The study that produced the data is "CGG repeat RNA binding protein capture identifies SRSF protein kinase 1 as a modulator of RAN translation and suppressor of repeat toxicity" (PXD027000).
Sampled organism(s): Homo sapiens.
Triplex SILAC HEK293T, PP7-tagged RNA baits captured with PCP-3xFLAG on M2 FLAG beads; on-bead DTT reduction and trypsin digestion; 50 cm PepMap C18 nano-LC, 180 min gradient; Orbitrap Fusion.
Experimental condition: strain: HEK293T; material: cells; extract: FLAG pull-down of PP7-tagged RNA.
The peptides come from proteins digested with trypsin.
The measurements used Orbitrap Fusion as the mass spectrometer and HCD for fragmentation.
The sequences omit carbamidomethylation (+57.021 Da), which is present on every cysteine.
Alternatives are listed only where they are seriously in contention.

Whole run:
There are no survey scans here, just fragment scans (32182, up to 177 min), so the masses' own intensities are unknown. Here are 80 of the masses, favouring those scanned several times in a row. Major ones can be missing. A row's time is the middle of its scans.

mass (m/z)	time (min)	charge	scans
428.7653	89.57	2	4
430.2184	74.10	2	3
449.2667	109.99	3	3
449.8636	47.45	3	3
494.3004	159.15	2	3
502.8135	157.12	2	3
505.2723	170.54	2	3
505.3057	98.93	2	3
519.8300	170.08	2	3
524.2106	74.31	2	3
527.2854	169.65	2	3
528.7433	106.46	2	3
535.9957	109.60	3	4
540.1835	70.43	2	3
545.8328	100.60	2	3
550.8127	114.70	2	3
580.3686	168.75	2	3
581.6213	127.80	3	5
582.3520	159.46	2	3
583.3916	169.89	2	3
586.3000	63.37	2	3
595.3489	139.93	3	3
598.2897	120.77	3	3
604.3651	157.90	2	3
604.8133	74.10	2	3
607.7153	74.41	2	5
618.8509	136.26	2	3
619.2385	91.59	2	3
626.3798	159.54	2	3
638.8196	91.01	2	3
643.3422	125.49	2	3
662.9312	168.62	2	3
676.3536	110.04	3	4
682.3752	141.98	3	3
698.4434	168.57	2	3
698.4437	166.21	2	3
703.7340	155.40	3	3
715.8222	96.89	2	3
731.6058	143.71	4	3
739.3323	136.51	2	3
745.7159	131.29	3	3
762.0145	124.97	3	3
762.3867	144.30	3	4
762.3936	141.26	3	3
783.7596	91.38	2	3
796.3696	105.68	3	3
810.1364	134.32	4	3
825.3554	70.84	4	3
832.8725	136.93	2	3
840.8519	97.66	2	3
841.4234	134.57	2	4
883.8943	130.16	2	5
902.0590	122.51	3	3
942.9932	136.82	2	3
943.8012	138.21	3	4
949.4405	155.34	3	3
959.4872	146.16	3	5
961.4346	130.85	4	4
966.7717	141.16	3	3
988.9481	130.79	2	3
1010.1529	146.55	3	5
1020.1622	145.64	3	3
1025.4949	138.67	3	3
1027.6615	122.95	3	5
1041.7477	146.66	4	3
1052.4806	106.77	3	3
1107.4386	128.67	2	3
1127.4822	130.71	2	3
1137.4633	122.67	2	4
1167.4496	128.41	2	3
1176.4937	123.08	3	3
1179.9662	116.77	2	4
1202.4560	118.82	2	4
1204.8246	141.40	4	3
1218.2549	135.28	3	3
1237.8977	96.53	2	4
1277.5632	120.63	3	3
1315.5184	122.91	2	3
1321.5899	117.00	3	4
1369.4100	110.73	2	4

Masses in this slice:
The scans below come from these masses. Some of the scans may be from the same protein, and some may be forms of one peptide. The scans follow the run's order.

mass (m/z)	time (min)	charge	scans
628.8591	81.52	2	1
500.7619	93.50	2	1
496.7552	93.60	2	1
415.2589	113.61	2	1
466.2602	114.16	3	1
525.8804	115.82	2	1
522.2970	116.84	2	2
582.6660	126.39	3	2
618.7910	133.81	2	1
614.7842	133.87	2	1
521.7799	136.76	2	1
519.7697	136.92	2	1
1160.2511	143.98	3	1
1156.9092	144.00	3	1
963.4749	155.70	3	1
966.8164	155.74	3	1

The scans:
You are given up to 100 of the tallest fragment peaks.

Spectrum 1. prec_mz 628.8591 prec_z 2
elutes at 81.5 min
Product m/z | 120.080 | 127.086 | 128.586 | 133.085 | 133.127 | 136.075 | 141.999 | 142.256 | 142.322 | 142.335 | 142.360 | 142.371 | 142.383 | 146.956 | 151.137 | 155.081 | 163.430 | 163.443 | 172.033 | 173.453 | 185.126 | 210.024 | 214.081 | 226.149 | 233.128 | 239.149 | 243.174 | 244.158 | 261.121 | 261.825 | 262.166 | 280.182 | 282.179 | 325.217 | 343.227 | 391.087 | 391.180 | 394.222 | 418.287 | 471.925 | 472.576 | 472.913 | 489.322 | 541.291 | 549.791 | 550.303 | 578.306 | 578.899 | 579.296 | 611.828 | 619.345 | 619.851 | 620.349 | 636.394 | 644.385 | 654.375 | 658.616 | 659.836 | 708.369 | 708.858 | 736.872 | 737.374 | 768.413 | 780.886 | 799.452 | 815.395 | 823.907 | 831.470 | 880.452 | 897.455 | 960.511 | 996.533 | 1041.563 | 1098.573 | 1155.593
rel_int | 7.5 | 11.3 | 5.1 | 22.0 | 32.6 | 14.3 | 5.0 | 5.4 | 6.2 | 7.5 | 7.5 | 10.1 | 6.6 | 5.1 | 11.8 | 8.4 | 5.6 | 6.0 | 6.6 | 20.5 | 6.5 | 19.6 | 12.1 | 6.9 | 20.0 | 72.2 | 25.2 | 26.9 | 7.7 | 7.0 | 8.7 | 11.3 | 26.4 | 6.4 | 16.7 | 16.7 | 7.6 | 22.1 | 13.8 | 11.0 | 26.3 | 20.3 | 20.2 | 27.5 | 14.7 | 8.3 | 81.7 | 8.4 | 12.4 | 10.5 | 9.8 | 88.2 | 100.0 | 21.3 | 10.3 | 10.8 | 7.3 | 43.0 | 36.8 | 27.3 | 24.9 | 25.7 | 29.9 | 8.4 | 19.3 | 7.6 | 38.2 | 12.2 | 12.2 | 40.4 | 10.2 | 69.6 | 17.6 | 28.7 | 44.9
Peptide matches:
- QK[Label:2H(4)]VENLFNEK[Label:2H(4)] (prob. 0.99)
Source protein: General transcription factor II-I (GTF2I, P78347)
Peaks accounted for:
151.137,y1
280.182,y2
394.222,y3
541.291,y4
654.375,y5
768.413,y6
897.455,y7
996.533,y8
133.127,y1-H2O
262.166,y2-H2O
880.452,y7-NH3
243.174,b2-H2O
244.158,b2-NH3
343.227,b3-NH3
960.511,b8-NH3
619.851,precursor-H2O 2+
620.349,precursor-NH3 2+
120.080,F immonium

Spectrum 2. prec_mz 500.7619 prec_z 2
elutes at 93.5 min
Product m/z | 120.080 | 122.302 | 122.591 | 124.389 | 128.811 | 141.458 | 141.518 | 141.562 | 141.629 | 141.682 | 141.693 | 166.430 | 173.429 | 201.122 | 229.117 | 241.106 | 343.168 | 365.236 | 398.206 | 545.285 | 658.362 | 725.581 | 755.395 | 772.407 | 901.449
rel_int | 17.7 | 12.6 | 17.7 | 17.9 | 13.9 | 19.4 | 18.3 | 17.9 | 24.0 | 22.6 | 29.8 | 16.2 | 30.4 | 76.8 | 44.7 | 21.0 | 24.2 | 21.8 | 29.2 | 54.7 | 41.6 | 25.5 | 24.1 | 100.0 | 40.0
Peptide matches:
- VENLFNEK[Label:13C(6)15N(2)] (prob. 0.99)
Source protein: General transcription factor II-I (GTF2I, P78347)
Peaks accounted for:
398.206,y3
545.285,y4
658.362,y5
772.407,y6
901.449,y7
229.117,b2
201.122,a2
120.080,F immonium

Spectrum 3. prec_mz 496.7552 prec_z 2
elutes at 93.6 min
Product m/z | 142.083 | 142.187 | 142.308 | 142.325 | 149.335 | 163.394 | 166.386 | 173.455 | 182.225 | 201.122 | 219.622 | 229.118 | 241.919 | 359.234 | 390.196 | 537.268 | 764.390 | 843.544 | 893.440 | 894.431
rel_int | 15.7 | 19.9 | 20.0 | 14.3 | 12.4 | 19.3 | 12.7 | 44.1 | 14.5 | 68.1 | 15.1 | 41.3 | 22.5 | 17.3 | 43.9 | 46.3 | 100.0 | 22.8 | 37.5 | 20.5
Compared with scan 2, the neutral mass is about 8.01 Da lighter. The peaks in common include that scan's b2. Moved by the same mass: scan 2's y3 to 390.196, y4 to 537.268, y6 to 764.390, y7 to 893.440.
Peptide matches:
- VENLFNEK (prob. 0.95)
Source protein: General transcription factor II-I (GTF2I, P78347)
Peaks accounted for:
390.196,y3
537.268,y4
764.390,y6
893.440,y7
229.118,b2
201.122,a2

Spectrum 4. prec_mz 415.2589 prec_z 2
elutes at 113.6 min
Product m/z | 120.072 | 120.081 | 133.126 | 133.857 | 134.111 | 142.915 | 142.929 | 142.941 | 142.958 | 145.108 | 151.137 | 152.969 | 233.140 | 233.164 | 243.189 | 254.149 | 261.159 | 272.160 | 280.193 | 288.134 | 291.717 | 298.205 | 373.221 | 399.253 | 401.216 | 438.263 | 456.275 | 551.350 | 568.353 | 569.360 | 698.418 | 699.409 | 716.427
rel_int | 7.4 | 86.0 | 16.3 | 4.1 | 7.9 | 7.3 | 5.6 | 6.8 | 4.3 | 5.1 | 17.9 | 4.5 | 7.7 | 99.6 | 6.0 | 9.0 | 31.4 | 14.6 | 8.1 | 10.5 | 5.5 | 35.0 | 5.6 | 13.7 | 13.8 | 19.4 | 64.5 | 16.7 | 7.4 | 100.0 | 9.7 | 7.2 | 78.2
Peptide matches:
- IFIGTFK[Label:2H(4)] (prob. 0.99)
Source protein: Small nuclear ribonucleoprotein-associated proteins B and B' (SNRPB, P14678) (or a close relative)
Peaks accounted for:
151.137,y1
298.205,y2
399.253,y3
456.275,y4
569.360,y5
716.427,y6
261.159,b2
133.126,y1-H2O
134.111,y1-NH3
280.193,y2-H2O
438.263,y4-H2O
551.350,y5-H2O
698.418,y6-H2O
233.164,a2
254.149,internal IGT-H2O
272.160,internal IGT
120.081,F immonium

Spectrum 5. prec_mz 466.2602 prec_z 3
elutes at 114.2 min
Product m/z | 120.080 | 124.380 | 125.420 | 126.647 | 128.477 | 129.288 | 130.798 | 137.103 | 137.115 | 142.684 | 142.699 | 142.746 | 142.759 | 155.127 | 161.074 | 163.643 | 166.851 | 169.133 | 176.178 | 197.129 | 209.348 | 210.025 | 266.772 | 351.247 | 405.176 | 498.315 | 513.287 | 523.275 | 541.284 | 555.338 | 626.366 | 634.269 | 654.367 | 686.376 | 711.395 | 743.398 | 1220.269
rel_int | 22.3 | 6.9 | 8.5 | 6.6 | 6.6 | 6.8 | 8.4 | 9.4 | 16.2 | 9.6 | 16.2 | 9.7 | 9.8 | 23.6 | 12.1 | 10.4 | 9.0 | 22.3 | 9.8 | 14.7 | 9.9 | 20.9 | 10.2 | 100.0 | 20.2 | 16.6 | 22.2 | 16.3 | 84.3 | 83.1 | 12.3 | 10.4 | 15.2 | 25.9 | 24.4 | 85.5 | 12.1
Peptide matches:
- K[Label:13C(6)15N(2)]FGEAIGMGFPVK[Label:13C(6)15N(2)] (prob. 0.99)
Source protein: General transcription factor II-I (GTF2I, P78347)
Peaks accounted for:
155.127,y1
351.247,y3
498.315,y4
555.338,y5
686.376,y6
743.398,y7
541.284,b5
654.367,b6
711.395,b7
137.115,y1-H2O
523.275,b5-H2O
513.287,a5
169.133,internal PV-CO
197.129,internal PV
405.176,internal FGEA
120.080,F immonium

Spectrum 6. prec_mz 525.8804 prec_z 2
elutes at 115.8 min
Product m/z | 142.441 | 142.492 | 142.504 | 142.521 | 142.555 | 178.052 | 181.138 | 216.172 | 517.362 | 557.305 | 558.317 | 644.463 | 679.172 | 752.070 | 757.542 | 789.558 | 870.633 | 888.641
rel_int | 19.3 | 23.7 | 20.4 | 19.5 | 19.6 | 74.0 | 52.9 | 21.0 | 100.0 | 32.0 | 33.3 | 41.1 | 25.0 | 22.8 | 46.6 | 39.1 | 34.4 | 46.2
Peptide matches:
- R[Label:13C(6)]VLGLVLLR[Label:13C(6)] (prob. 0.99)
Source protein: Small nuclear ribonucleoprotein-associated proteins B and B' (SNRPB, P14678) (or a close relative)
Peaks accounted for:
181.138,y1
789.558,y7
888.641,y8
644.463,b6
757.542,b7
870.633,b8
517.362,precursor-NH3 2+

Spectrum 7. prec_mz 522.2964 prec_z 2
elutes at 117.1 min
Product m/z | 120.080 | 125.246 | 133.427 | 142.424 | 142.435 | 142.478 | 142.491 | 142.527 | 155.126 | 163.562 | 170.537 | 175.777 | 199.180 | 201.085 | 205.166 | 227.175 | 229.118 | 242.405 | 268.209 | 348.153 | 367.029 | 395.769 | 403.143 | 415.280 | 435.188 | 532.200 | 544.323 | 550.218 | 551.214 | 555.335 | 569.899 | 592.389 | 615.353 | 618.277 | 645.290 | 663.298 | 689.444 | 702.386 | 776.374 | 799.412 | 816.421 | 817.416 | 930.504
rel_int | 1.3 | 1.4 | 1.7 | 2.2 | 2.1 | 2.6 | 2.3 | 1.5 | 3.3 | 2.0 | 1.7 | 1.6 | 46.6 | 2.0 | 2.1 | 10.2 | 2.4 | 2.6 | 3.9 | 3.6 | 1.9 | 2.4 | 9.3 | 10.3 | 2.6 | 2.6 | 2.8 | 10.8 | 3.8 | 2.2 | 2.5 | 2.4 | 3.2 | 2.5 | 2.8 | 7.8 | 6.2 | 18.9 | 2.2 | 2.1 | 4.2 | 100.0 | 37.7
Peptide matches:
- ILDSAEFIK[Label:13C(6)15N(2)] (prob. 0.99)
Source protein: General transcription factor II-I (GTF2I, P78347)
Peaks accounted for:
155.126,y1
268.209,y2
415.280,y3
544.323,y4
615.353,y5
702.386,y6
817.416,y7
930.504,y8
227.175,b2
776.374,b7
799.412,y7-H2O
199.180,a2
201.085,internal AE
229.118,internal LD
348.153,internal AEF
403.143,internal DSAE
435.188,internal SAEF
120.080,F immonium

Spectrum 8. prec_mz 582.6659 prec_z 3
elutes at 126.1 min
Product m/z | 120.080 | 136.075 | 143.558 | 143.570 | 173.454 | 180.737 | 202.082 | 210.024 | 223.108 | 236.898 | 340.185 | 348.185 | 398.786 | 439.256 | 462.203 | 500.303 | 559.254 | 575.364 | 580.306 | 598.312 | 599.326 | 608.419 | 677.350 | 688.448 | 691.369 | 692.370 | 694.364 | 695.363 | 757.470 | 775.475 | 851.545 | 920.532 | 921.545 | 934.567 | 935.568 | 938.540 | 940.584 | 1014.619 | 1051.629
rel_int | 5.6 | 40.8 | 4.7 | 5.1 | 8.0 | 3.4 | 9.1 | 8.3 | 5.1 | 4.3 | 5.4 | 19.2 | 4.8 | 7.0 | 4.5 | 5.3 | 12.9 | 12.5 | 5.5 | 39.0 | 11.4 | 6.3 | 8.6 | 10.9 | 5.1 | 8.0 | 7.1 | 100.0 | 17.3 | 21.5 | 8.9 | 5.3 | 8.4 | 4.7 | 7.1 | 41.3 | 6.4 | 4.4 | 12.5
Peptide matches:
- K[Label:13C(6)15N(2)]PELVISYLPPGMASK[Label:13C(6)15N(2)] (prob. 0.90)
Source protein: General transcription factor II-I (GTF2I, P78347)
Peaks accounted for:
598.312,y6
695.363,y7
348.185,y7 2+
575.364,b5
688.448,b6
775.475,b7
938.540,b8
1051.629,b9
580.306,y6-H2O
677.350,y7-H2O
757.470,b7-H2O
920.532,b8-H2O
340.185,internal PEL
439.256,internal PELV
136.075,Y immonium

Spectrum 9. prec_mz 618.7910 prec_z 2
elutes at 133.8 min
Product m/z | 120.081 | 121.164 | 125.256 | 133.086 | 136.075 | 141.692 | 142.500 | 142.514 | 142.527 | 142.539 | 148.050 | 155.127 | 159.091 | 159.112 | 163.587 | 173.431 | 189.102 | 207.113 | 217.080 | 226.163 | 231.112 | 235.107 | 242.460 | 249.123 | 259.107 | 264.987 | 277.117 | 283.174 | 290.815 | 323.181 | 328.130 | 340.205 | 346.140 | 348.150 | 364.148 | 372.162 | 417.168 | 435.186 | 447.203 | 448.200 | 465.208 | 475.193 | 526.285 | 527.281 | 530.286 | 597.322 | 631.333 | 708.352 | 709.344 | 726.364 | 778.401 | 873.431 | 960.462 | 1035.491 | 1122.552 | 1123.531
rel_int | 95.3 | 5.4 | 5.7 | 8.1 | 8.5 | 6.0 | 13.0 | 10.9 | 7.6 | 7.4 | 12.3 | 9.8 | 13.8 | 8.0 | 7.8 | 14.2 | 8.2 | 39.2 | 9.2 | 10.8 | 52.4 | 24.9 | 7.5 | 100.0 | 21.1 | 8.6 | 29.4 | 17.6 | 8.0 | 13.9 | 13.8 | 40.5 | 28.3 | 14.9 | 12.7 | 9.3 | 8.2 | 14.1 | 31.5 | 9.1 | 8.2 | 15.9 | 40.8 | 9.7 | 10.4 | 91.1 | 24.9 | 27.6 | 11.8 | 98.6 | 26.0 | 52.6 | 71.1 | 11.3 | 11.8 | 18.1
Peptide matches:
- EFSFEAWNAK[Label:13C(6)15N(2)] (prob. 0.99)
Source protein: General transcription factor II-I (GTF2I, P78347)
Peaks accounted for:
155.127,y1
226.163,y2
340.205,y3
526.285,y4
597.322,y5
726.364,y6
873.431,y7
960.462,y8
277.117,b2
364.148,b3
323.181,y3-NH3
708.352,y6-H2O
709.344,y6-NH3
259.107,b2-H2O
346.140,b3-H2O
249.123,a2
207.113,internal FS-CO
235.107,internal FS
435.186,internal SFEA
120.081,F immonium
159.091,W immonium

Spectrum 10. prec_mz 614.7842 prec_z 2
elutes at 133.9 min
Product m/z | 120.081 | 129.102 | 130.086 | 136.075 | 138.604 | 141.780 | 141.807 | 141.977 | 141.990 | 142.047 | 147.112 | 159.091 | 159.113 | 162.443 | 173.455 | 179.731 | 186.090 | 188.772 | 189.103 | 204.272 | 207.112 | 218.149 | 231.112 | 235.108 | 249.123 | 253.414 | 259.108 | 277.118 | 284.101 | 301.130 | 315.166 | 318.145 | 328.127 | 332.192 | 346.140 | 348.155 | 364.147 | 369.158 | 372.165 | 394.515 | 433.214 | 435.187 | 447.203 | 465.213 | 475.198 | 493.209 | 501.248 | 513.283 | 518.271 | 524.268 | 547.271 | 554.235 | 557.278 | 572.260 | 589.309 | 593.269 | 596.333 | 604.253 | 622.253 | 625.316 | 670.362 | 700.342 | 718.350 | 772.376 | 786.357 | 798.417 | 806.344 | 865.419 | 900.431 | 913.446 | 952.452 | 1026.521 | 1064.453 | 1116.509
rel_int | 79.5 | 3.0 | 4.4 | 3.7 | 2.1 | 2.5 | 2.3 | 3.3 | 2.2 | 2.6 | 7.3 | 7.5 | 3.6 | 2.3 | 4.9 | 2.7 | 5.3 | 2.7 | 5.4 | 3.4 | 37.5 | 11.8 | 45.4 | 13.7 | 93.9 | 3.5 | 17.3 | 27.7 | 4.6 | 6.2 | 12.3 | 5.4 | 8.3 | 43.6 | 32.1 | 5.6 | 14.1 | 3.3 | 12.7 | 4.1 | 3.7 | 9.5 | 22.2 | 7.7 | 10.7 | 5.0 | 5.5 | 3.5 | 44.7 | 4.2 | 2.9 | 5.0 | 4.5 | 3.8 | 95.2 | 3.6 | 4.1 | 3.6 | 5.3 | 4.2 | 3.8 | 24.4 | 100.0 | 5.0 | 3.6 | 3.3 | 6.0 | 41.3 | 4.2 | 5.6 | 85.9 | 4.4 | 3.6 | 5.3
Compared with scan 9, the neutral mass is about 8.01 Da lighter. Shared peaks include scan 9's b2 and b3. Moved by the same mass: scan 9's y1 to 147.112, y2 to 218.149, y3 to 332.192, y4 to 518.271, y5 to 589.309.
Peptide matches:
- EFSFEAWNAK (prob. 0.99)
Source protein: General transcription factor II-I (GTF2I, P78347)
Peaks accounted for:
147.112,y1
218.149,y2
332.192,y3
518.271,y4
589.309,y5
718.350,y6
865.419,y7
433.214,y7 2+
952.452,y8
277.118,b2
364.147,b3
129.102,y1-H2O
130.086,y1-NH3
315.166,y3-NH3
501.248,y4-NH3
700.342,y6-H2O
259.108,b2-H2O
346.140,b3-H2O
493.209,b4-H2O
622.253,b5-H2O
1064.453,b9-H2O
249.123,a2
207.112,internal FS-CO
235.108,internal FS
301.130,internal WN
348.155,internal FEA
372.165,internal AWN
435.187,internal SFEA
120.081,F immonium
159.091,W immonium

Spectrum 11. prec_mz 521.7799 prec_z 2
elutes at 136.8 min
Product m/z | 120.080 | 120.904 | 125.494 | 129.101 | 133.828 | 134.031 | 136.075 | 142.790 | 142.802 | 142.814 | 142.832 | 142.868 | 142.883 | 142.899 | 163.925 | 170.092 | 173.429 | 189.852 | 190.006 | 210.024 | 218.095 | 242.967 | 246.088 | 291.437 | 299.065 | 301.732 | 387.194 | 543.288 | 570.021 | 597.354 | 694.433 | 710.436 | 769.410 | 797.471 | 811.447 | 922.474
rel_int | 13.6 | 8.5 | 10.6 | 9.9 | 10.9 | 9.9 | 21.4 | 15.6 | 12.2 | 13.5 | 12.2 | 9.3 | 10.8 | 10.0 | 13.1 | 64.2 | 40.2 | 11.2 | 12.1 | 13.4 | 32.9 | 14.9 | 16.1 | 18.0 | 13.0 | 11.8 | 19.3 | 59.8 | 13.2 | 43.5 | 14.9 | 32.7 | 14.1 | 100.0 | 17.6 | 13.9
Peptide matches:
- NMSIIDAFK[Label:2H(4)] (prob. 0.50)
Source protein: Double-strand break repair protein MRE11 (MRE11, P49959), if the peptide is right
Peaks accounted for:
597.354,y5
710.436,y6
797.471,y7
246.088,b2
218.095,a2
120.080,F immonium

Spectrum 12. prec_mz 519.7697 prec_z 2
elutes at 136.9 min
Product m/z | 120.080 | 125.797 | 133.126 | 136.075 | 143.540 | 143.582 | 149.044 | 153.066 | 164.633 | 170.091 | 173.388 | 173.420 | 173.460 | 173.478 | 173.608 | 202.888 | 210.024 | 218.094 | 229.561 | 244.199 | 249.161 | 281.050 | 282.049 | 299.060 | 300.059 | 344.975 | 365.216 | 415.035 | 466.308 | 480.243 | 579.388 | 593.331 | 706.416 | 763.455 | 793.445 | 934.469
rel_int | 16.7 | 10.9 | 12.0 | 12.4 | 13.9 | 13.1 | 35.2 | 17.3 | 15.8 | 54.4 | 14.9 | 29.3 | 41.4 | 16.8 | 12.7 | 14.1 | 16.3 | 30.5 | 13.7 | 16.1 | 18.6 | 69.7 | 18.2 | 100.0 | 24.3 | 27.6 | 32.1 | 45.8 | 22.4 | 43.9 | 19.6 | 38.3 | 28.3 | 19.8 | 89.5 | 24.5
Peptide matches:
- NMSIIDAFK (prob. 0.98)
Source protein: Double-strand break repair protein MRE11 (MRE11, P49959)
Peaks accounted for:
365.216,y3
480.243,y4
593.331,y5
706.416,y6
793.445,y7
218.094,a2
120.080,F immonium

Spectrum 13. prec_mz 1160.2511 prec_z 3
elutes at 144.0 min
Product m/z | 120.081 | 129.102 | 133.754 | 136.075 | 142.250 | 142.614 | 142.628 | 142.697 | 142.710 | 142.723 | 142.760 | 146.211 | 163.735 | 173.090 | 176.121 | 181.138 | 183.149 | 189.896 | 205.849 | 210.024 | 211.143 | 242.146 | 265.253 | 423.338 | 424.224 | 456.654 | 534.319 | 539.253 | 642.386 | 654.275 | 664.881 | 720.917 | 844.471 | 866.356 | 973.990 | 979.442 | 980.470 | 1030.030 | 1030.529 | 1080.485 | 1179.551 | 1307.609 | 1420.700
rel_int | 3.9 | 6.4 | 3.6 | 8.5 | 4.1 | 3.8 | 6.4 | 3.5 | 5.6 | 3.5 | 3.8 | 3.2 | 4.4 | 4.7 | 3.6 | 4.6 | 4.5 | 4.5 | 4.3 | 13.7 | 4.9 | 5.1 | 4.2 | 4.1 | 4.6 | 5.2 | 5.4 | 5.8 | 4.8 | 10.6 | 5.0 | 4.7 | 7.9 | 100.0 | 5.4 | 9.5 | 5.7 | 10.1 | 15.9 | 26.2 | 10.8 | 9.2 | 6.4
Peptide matches:
- K[Label:2H(4)]INSSPNVNTTASGVEDLNIIQVTIPDDDNER[Label:13C(6)] (prob. 0.90)
Source protein: General transcription factor II-I (GTF2I, P78347)
Peaks accounted for:
181.138,y1
424.224,y3
539.253,y4
654.275,y5
866.356,y7
979.442,y8
1080.485,y9
1179.551,y10
1307.609,y11
1420.700,y12
534.319,b5
844.471,b8
1030.030,b20 2+
173.090,internal TA
183.149,internal IP-CO
211.143,internal IP
1030.529,b20 2+ 13C

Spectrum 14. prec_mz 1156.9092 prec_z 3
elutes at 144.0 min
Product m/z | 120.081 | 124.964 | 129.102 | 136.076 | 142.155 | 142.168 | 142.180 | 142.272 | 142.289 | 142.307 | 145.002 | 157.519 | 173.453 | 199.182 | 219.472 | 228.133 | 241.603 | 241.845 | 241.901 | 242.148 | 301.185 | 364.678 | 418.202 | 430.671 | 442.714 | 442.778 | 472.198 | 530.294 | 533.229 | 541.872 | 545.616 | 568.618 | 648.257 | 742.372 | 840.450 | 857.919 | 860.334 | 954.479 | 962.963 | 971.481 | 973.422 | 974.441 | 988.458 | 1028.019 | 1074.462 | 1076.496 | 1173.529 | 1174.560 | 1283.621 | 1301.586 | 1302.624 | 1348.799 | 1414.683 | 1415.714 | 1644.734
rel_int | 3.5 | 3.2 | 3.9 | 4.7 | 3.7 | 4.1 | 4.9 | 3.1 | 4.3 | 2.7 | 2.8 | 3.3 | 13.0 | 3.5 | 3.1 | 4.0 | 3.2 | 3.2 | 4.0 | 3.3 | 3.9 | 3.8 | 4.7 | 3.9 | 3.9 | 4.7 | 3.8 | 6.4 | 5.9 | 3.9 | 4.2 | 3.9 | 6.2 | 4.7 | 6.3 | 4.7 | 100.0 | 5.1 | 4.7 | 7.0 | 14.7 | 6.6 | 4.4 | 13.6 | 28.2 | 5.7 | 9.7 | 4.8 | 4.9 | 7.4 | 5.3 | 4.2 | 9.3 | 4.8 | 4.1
Peptide matches:
- KINSSPNVNTTASGVEDLNIIQVTIPDDDNER (prob. 0.90)
Source protein: General transcription factor II-I (GTF2I, P78347)
Peaks accounted for:
418.202,y3
533.229,y4
648.257,y5
860.334,y7
430.671,y7 2+
973.422,y8
1074.462,y9
1173.529,y10
1301.586,y11
1414.683,y12
530.294,b5
840.450,b8
857.919,b17 2+
971.481,b19 2+
1028.019,b20 2+
962.963,b19-NH3 2+
228.133,internal IN
242.148,internal IQ

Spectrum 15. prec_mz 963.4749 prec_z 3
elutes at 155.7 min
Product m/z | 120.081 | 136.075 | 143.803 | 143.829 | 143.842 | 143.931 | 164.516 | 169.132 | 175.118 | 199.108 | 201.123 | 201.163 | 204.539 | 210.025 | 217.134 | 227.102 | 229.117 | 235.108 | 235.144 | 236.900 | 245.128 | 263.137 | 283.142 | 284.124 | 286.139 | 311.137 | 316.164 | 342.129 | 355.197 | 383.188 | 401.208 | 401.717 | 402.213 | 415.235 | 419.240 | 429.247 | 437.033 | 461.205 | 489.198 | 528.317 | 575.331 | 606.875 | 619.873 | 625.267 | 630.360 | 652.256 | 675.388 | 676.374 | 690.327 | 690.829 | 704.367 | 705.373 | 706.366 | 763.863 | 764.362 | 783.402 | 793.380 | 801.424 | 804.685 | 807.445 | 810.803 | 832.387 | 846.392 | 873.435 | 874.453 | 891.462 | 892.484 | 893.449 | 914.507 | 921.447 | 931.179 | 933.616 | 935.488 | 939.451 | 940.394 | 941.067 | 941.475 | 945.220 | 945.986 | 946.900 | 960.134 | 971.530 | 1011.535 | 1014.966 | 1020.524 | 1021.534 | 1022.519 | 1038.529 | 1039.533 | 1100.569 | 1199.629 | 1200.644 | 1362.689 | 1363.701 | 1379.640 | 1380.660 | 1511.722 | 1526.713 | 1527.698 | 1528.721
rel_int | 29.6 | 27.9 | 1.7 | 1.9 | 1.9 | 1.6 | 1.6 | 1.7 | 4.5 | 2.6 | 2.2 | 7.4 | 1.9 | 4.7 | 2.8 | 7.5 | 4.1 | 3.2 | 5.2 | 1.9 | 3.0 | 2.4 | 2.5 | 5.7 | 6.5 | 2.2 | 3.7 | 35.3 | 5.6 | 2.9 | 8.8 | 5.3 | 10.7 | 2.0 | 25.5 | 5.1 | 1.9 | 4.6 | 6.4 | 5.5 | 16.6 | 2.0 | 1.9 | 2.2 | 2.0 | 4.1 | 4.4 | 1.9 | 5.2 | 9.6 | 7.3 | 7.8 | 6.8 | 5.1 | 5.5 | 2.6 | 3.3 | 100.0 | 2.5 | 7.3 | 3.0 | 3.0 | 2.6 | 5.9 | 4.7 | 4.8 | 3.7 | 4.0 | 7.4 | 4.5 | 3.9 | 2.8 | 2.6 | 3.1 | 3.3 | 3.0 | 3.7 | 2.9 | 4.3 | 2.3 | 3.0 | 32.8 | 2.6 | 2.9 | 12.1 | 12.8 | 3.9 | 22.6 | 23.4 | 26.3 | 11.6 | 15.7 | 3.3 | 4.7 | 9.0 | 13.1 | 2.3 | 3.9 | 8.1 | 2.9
Peptide matches:
- VPFALFESFPEDFYVEGLPEGVPFR (prob. 0.99)
Source protein: General transcription factor II-I (GTF2I, P78347)
Peaks accounted for:
175.118,y1
419.240,y3
575.331,y5
704.367,y6
801.424,y7
401.208,y7 2+
914.507,y8
971.530,y9
1100.569,y10
1199.629,y11
1362.689,y12
415.235,b4
528.317,b5
675.388,b6
891.462,b8
1038.529,b9
1379.640,b12
1526.713,b13
402.213,y3-NH3
783.402,y7-H2O
873.435,b8-H2O
1020.524,b9-H2O
169.132,a2
199.108,internal PE-CO
201.123,internal VE-CO
217.134,internal PF-CO
227.102,internal PE
229.117,internal VE
235.108,internal SF
235.144,internal YV-CO
245.128,internal PF
263.137,internal YV
283.142,internal FY-CO
284.124,internal PEG
286.139,internal VEG
311.137,internal FY
316.164,internal PFA
342.129,internal PED
429.247,internal PFAL
461.205,internal ESFP
489.198,internal FPED
652.256,internal PEDFY
120.081,F immonium
136.075,Y immonium
1021.534,b9-H2O 13C
1039.533,b9 13C
1363.701,y12 13C

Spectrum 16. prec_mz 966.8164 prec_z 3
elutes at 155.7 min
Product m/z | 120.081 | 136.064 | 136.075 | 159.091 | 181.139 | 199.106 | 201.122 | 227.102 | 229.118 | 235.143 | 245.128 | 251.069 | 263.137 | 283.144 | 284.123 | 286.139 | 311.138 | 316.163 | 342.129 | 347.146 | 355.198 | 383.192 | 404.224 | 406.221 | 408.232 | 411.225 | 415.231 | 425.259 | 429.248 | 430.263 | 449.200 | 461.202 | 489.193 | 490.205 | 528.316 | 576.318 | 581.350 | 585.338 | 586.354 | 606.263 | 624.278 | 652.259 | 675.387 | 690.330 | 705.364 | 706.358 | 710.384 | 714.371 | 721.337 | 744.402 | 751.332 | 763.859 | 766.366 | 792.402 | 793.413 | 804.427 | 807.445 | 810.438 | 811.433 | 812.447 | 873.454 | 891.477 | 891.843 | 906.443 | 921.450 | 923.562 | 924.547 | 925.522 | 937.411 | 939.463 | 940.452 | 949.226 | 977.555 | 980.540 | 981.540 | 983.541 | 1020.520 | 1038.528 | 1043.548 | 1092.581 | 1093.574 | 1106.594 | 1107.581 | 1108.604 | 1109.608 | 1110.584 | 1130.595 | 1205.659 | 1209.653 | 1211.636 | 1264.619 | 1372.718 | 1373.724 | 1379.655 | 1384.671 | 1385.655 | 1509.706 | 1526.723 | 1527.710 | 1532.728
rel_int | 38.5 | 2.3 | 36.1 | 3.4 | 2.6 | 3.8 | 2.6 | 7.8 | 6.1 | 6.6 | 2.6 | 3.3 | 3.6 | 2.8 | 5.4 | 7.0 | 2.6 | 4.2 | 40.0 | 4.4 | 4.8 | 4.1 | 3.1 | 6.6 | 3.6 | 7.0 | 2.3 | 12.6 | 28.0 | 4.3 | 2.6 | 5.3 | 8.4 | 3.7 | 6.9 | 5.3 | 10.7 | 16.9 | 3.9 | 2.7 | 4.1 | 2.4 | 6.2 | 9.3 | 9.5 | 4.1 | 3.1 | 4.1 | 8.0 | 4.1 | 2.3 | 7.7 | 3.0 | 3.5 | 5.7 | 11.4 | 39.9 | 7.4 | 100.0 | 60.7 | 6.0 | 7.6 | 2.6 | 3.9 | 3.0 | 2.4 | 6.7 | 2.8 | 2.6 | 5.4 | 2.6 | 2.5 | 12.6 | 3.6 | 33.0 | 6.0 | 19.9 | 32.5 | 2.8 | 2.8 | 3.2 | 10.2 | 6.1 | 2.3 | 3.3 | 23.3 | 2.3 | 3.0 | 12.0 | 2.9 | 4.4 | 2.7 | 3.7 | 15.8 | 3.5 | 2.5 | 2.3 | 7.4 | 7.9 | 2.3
Compared with scan 15, the neutral mass is about 10.02 Da heavier. The peaks in common include that scan's b4, b5, b6, b9, b12 and b13. Shifted by that mass, divided by the ion's charge: scan 15's y7 to 811.433, y7 2+ to 406.221, y9 to 981.540, y10 to 1110.584, y11 to 1209.653.
Peptide matches:
- VPFALFESFPEDFYVEGLPEGVPFR[Label:13C(6)15N(4)] (prob. 0.99)
Source protein: General transcription factor II-I (GTF2I, P78347)
Peaks accounted for:
429.248,y3
585.338,y5
714.371,y6
811.433,y7
406.221,y7 2+
981.540,y9
1110.584,y10
1209.653,y11
1372.718,y12
415.231,b4
528.316,b5
675.387,b6
804.427,b7
1038.528,b9
1264.619,b11
1379.655,b12
1526.723,b13
793.413,y7-H2O
1092.581,y10-H2O
873.454,b8-H2O
1020.520,b9-H2O
199.106,internal PE-CO
201.122,internal VE-CO
227.102,internal PE
229.118,internal VE
235.143,internal YV-CO
245.128,internal PF
263.137,internal YV
283.144,internal FY-CO
284.123,internal PEG
286.139,internal VEG
311.138,internal FY
316.163,internal PFA
342.129,internal PED
383.192,internal PEGV
449.200,internal YVEG
461.202,internal ESFP
576.318,internal PFALF
652.259,internal PEDFY
705.364,internal PFALFE
751.332,internal PEDFYV
120.081,F immonium
136.075,Y immonium
1373.724,y12 13C

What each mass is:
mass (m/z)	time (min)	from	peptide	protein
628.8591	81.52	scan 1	QK[Label:2H(4)]VENLFNEK[Label:2H(4)]	GTF2I
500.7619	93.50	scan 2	VENLFNEK[Label:13C(6)15N(2)]	GTF2I
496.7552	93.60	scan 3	VENLFNEK	GTF2I
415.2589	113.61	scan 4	IFIGTFK[Label:2H(4)]	SNRPB (or a close relative)
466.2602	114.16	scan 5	K[Label:13C(6)15N(2)]FGEAIGMGFPVK[Label:13C(6)15N(2)]	GTF2I
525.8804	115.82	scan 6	R[Label:13C(6)]VLGLVLLR[Label:13C(6)]	SNRPB (or a close relative)
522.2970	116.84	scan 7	ILDSAEFIK[Label:13C(6)15N(2)]	GTF2I
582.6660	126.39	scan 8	K[Label:13C(6)15N(2)]PELVISYLPPGMASK[Label:13C(6)15N(2)]	GTF2I
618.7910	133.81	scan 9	EFSFEAWNAK[Label:13C(6)15N(2)]	GTF2I
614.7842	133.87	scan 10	EFSFEAWNAK	GTF2I
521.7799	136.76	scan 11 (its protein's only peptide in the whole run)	NMSIIDAFK[Label:2H(4)] (only a guess)	MRE11, if the peptide is right (rests on one peptide)
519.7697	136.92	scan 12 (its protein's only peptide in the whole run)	NMSIIDAFK	MRE11 (rests on one peptide)
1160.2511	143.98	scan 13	K[Label:2H(4)]INSSPNVNTTASGVEDLNIIQVTIPDDDNER[Label:13C(6)]	GTF2I
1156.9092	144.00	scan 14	KINSSPNVNTTASGVEDLNIIQVTIPDDDNER	GTF2I
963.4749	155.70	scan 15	VPFALFESFPEDFYVEGLPEGVPFR	GTF2I
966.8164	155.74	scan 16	VPFALFESFPEDFYVEGLPEGVPFR[Label:13C(6)15N(4)]	GTF2I

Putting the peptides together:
- Scans 1, 2, 3, 5, 7, 8, 9, 10, 13, 14, 15 and 16: 8 peptides of General transcription factor II-I (GTF2I, P78347). These scans cover residues 645-660, 720-729, 735-744, 757-781, 827-858, 879-891 and 929-937 of its 998 residues.
- Scans 4 and 6: 2 peptides of Small nuclear ribonucleoprotein-associated proteins B and B' (SNRPB, P14678). These scans cover residues 26-32 and 65-73 of its 240 residues. Each could also come from a close relative.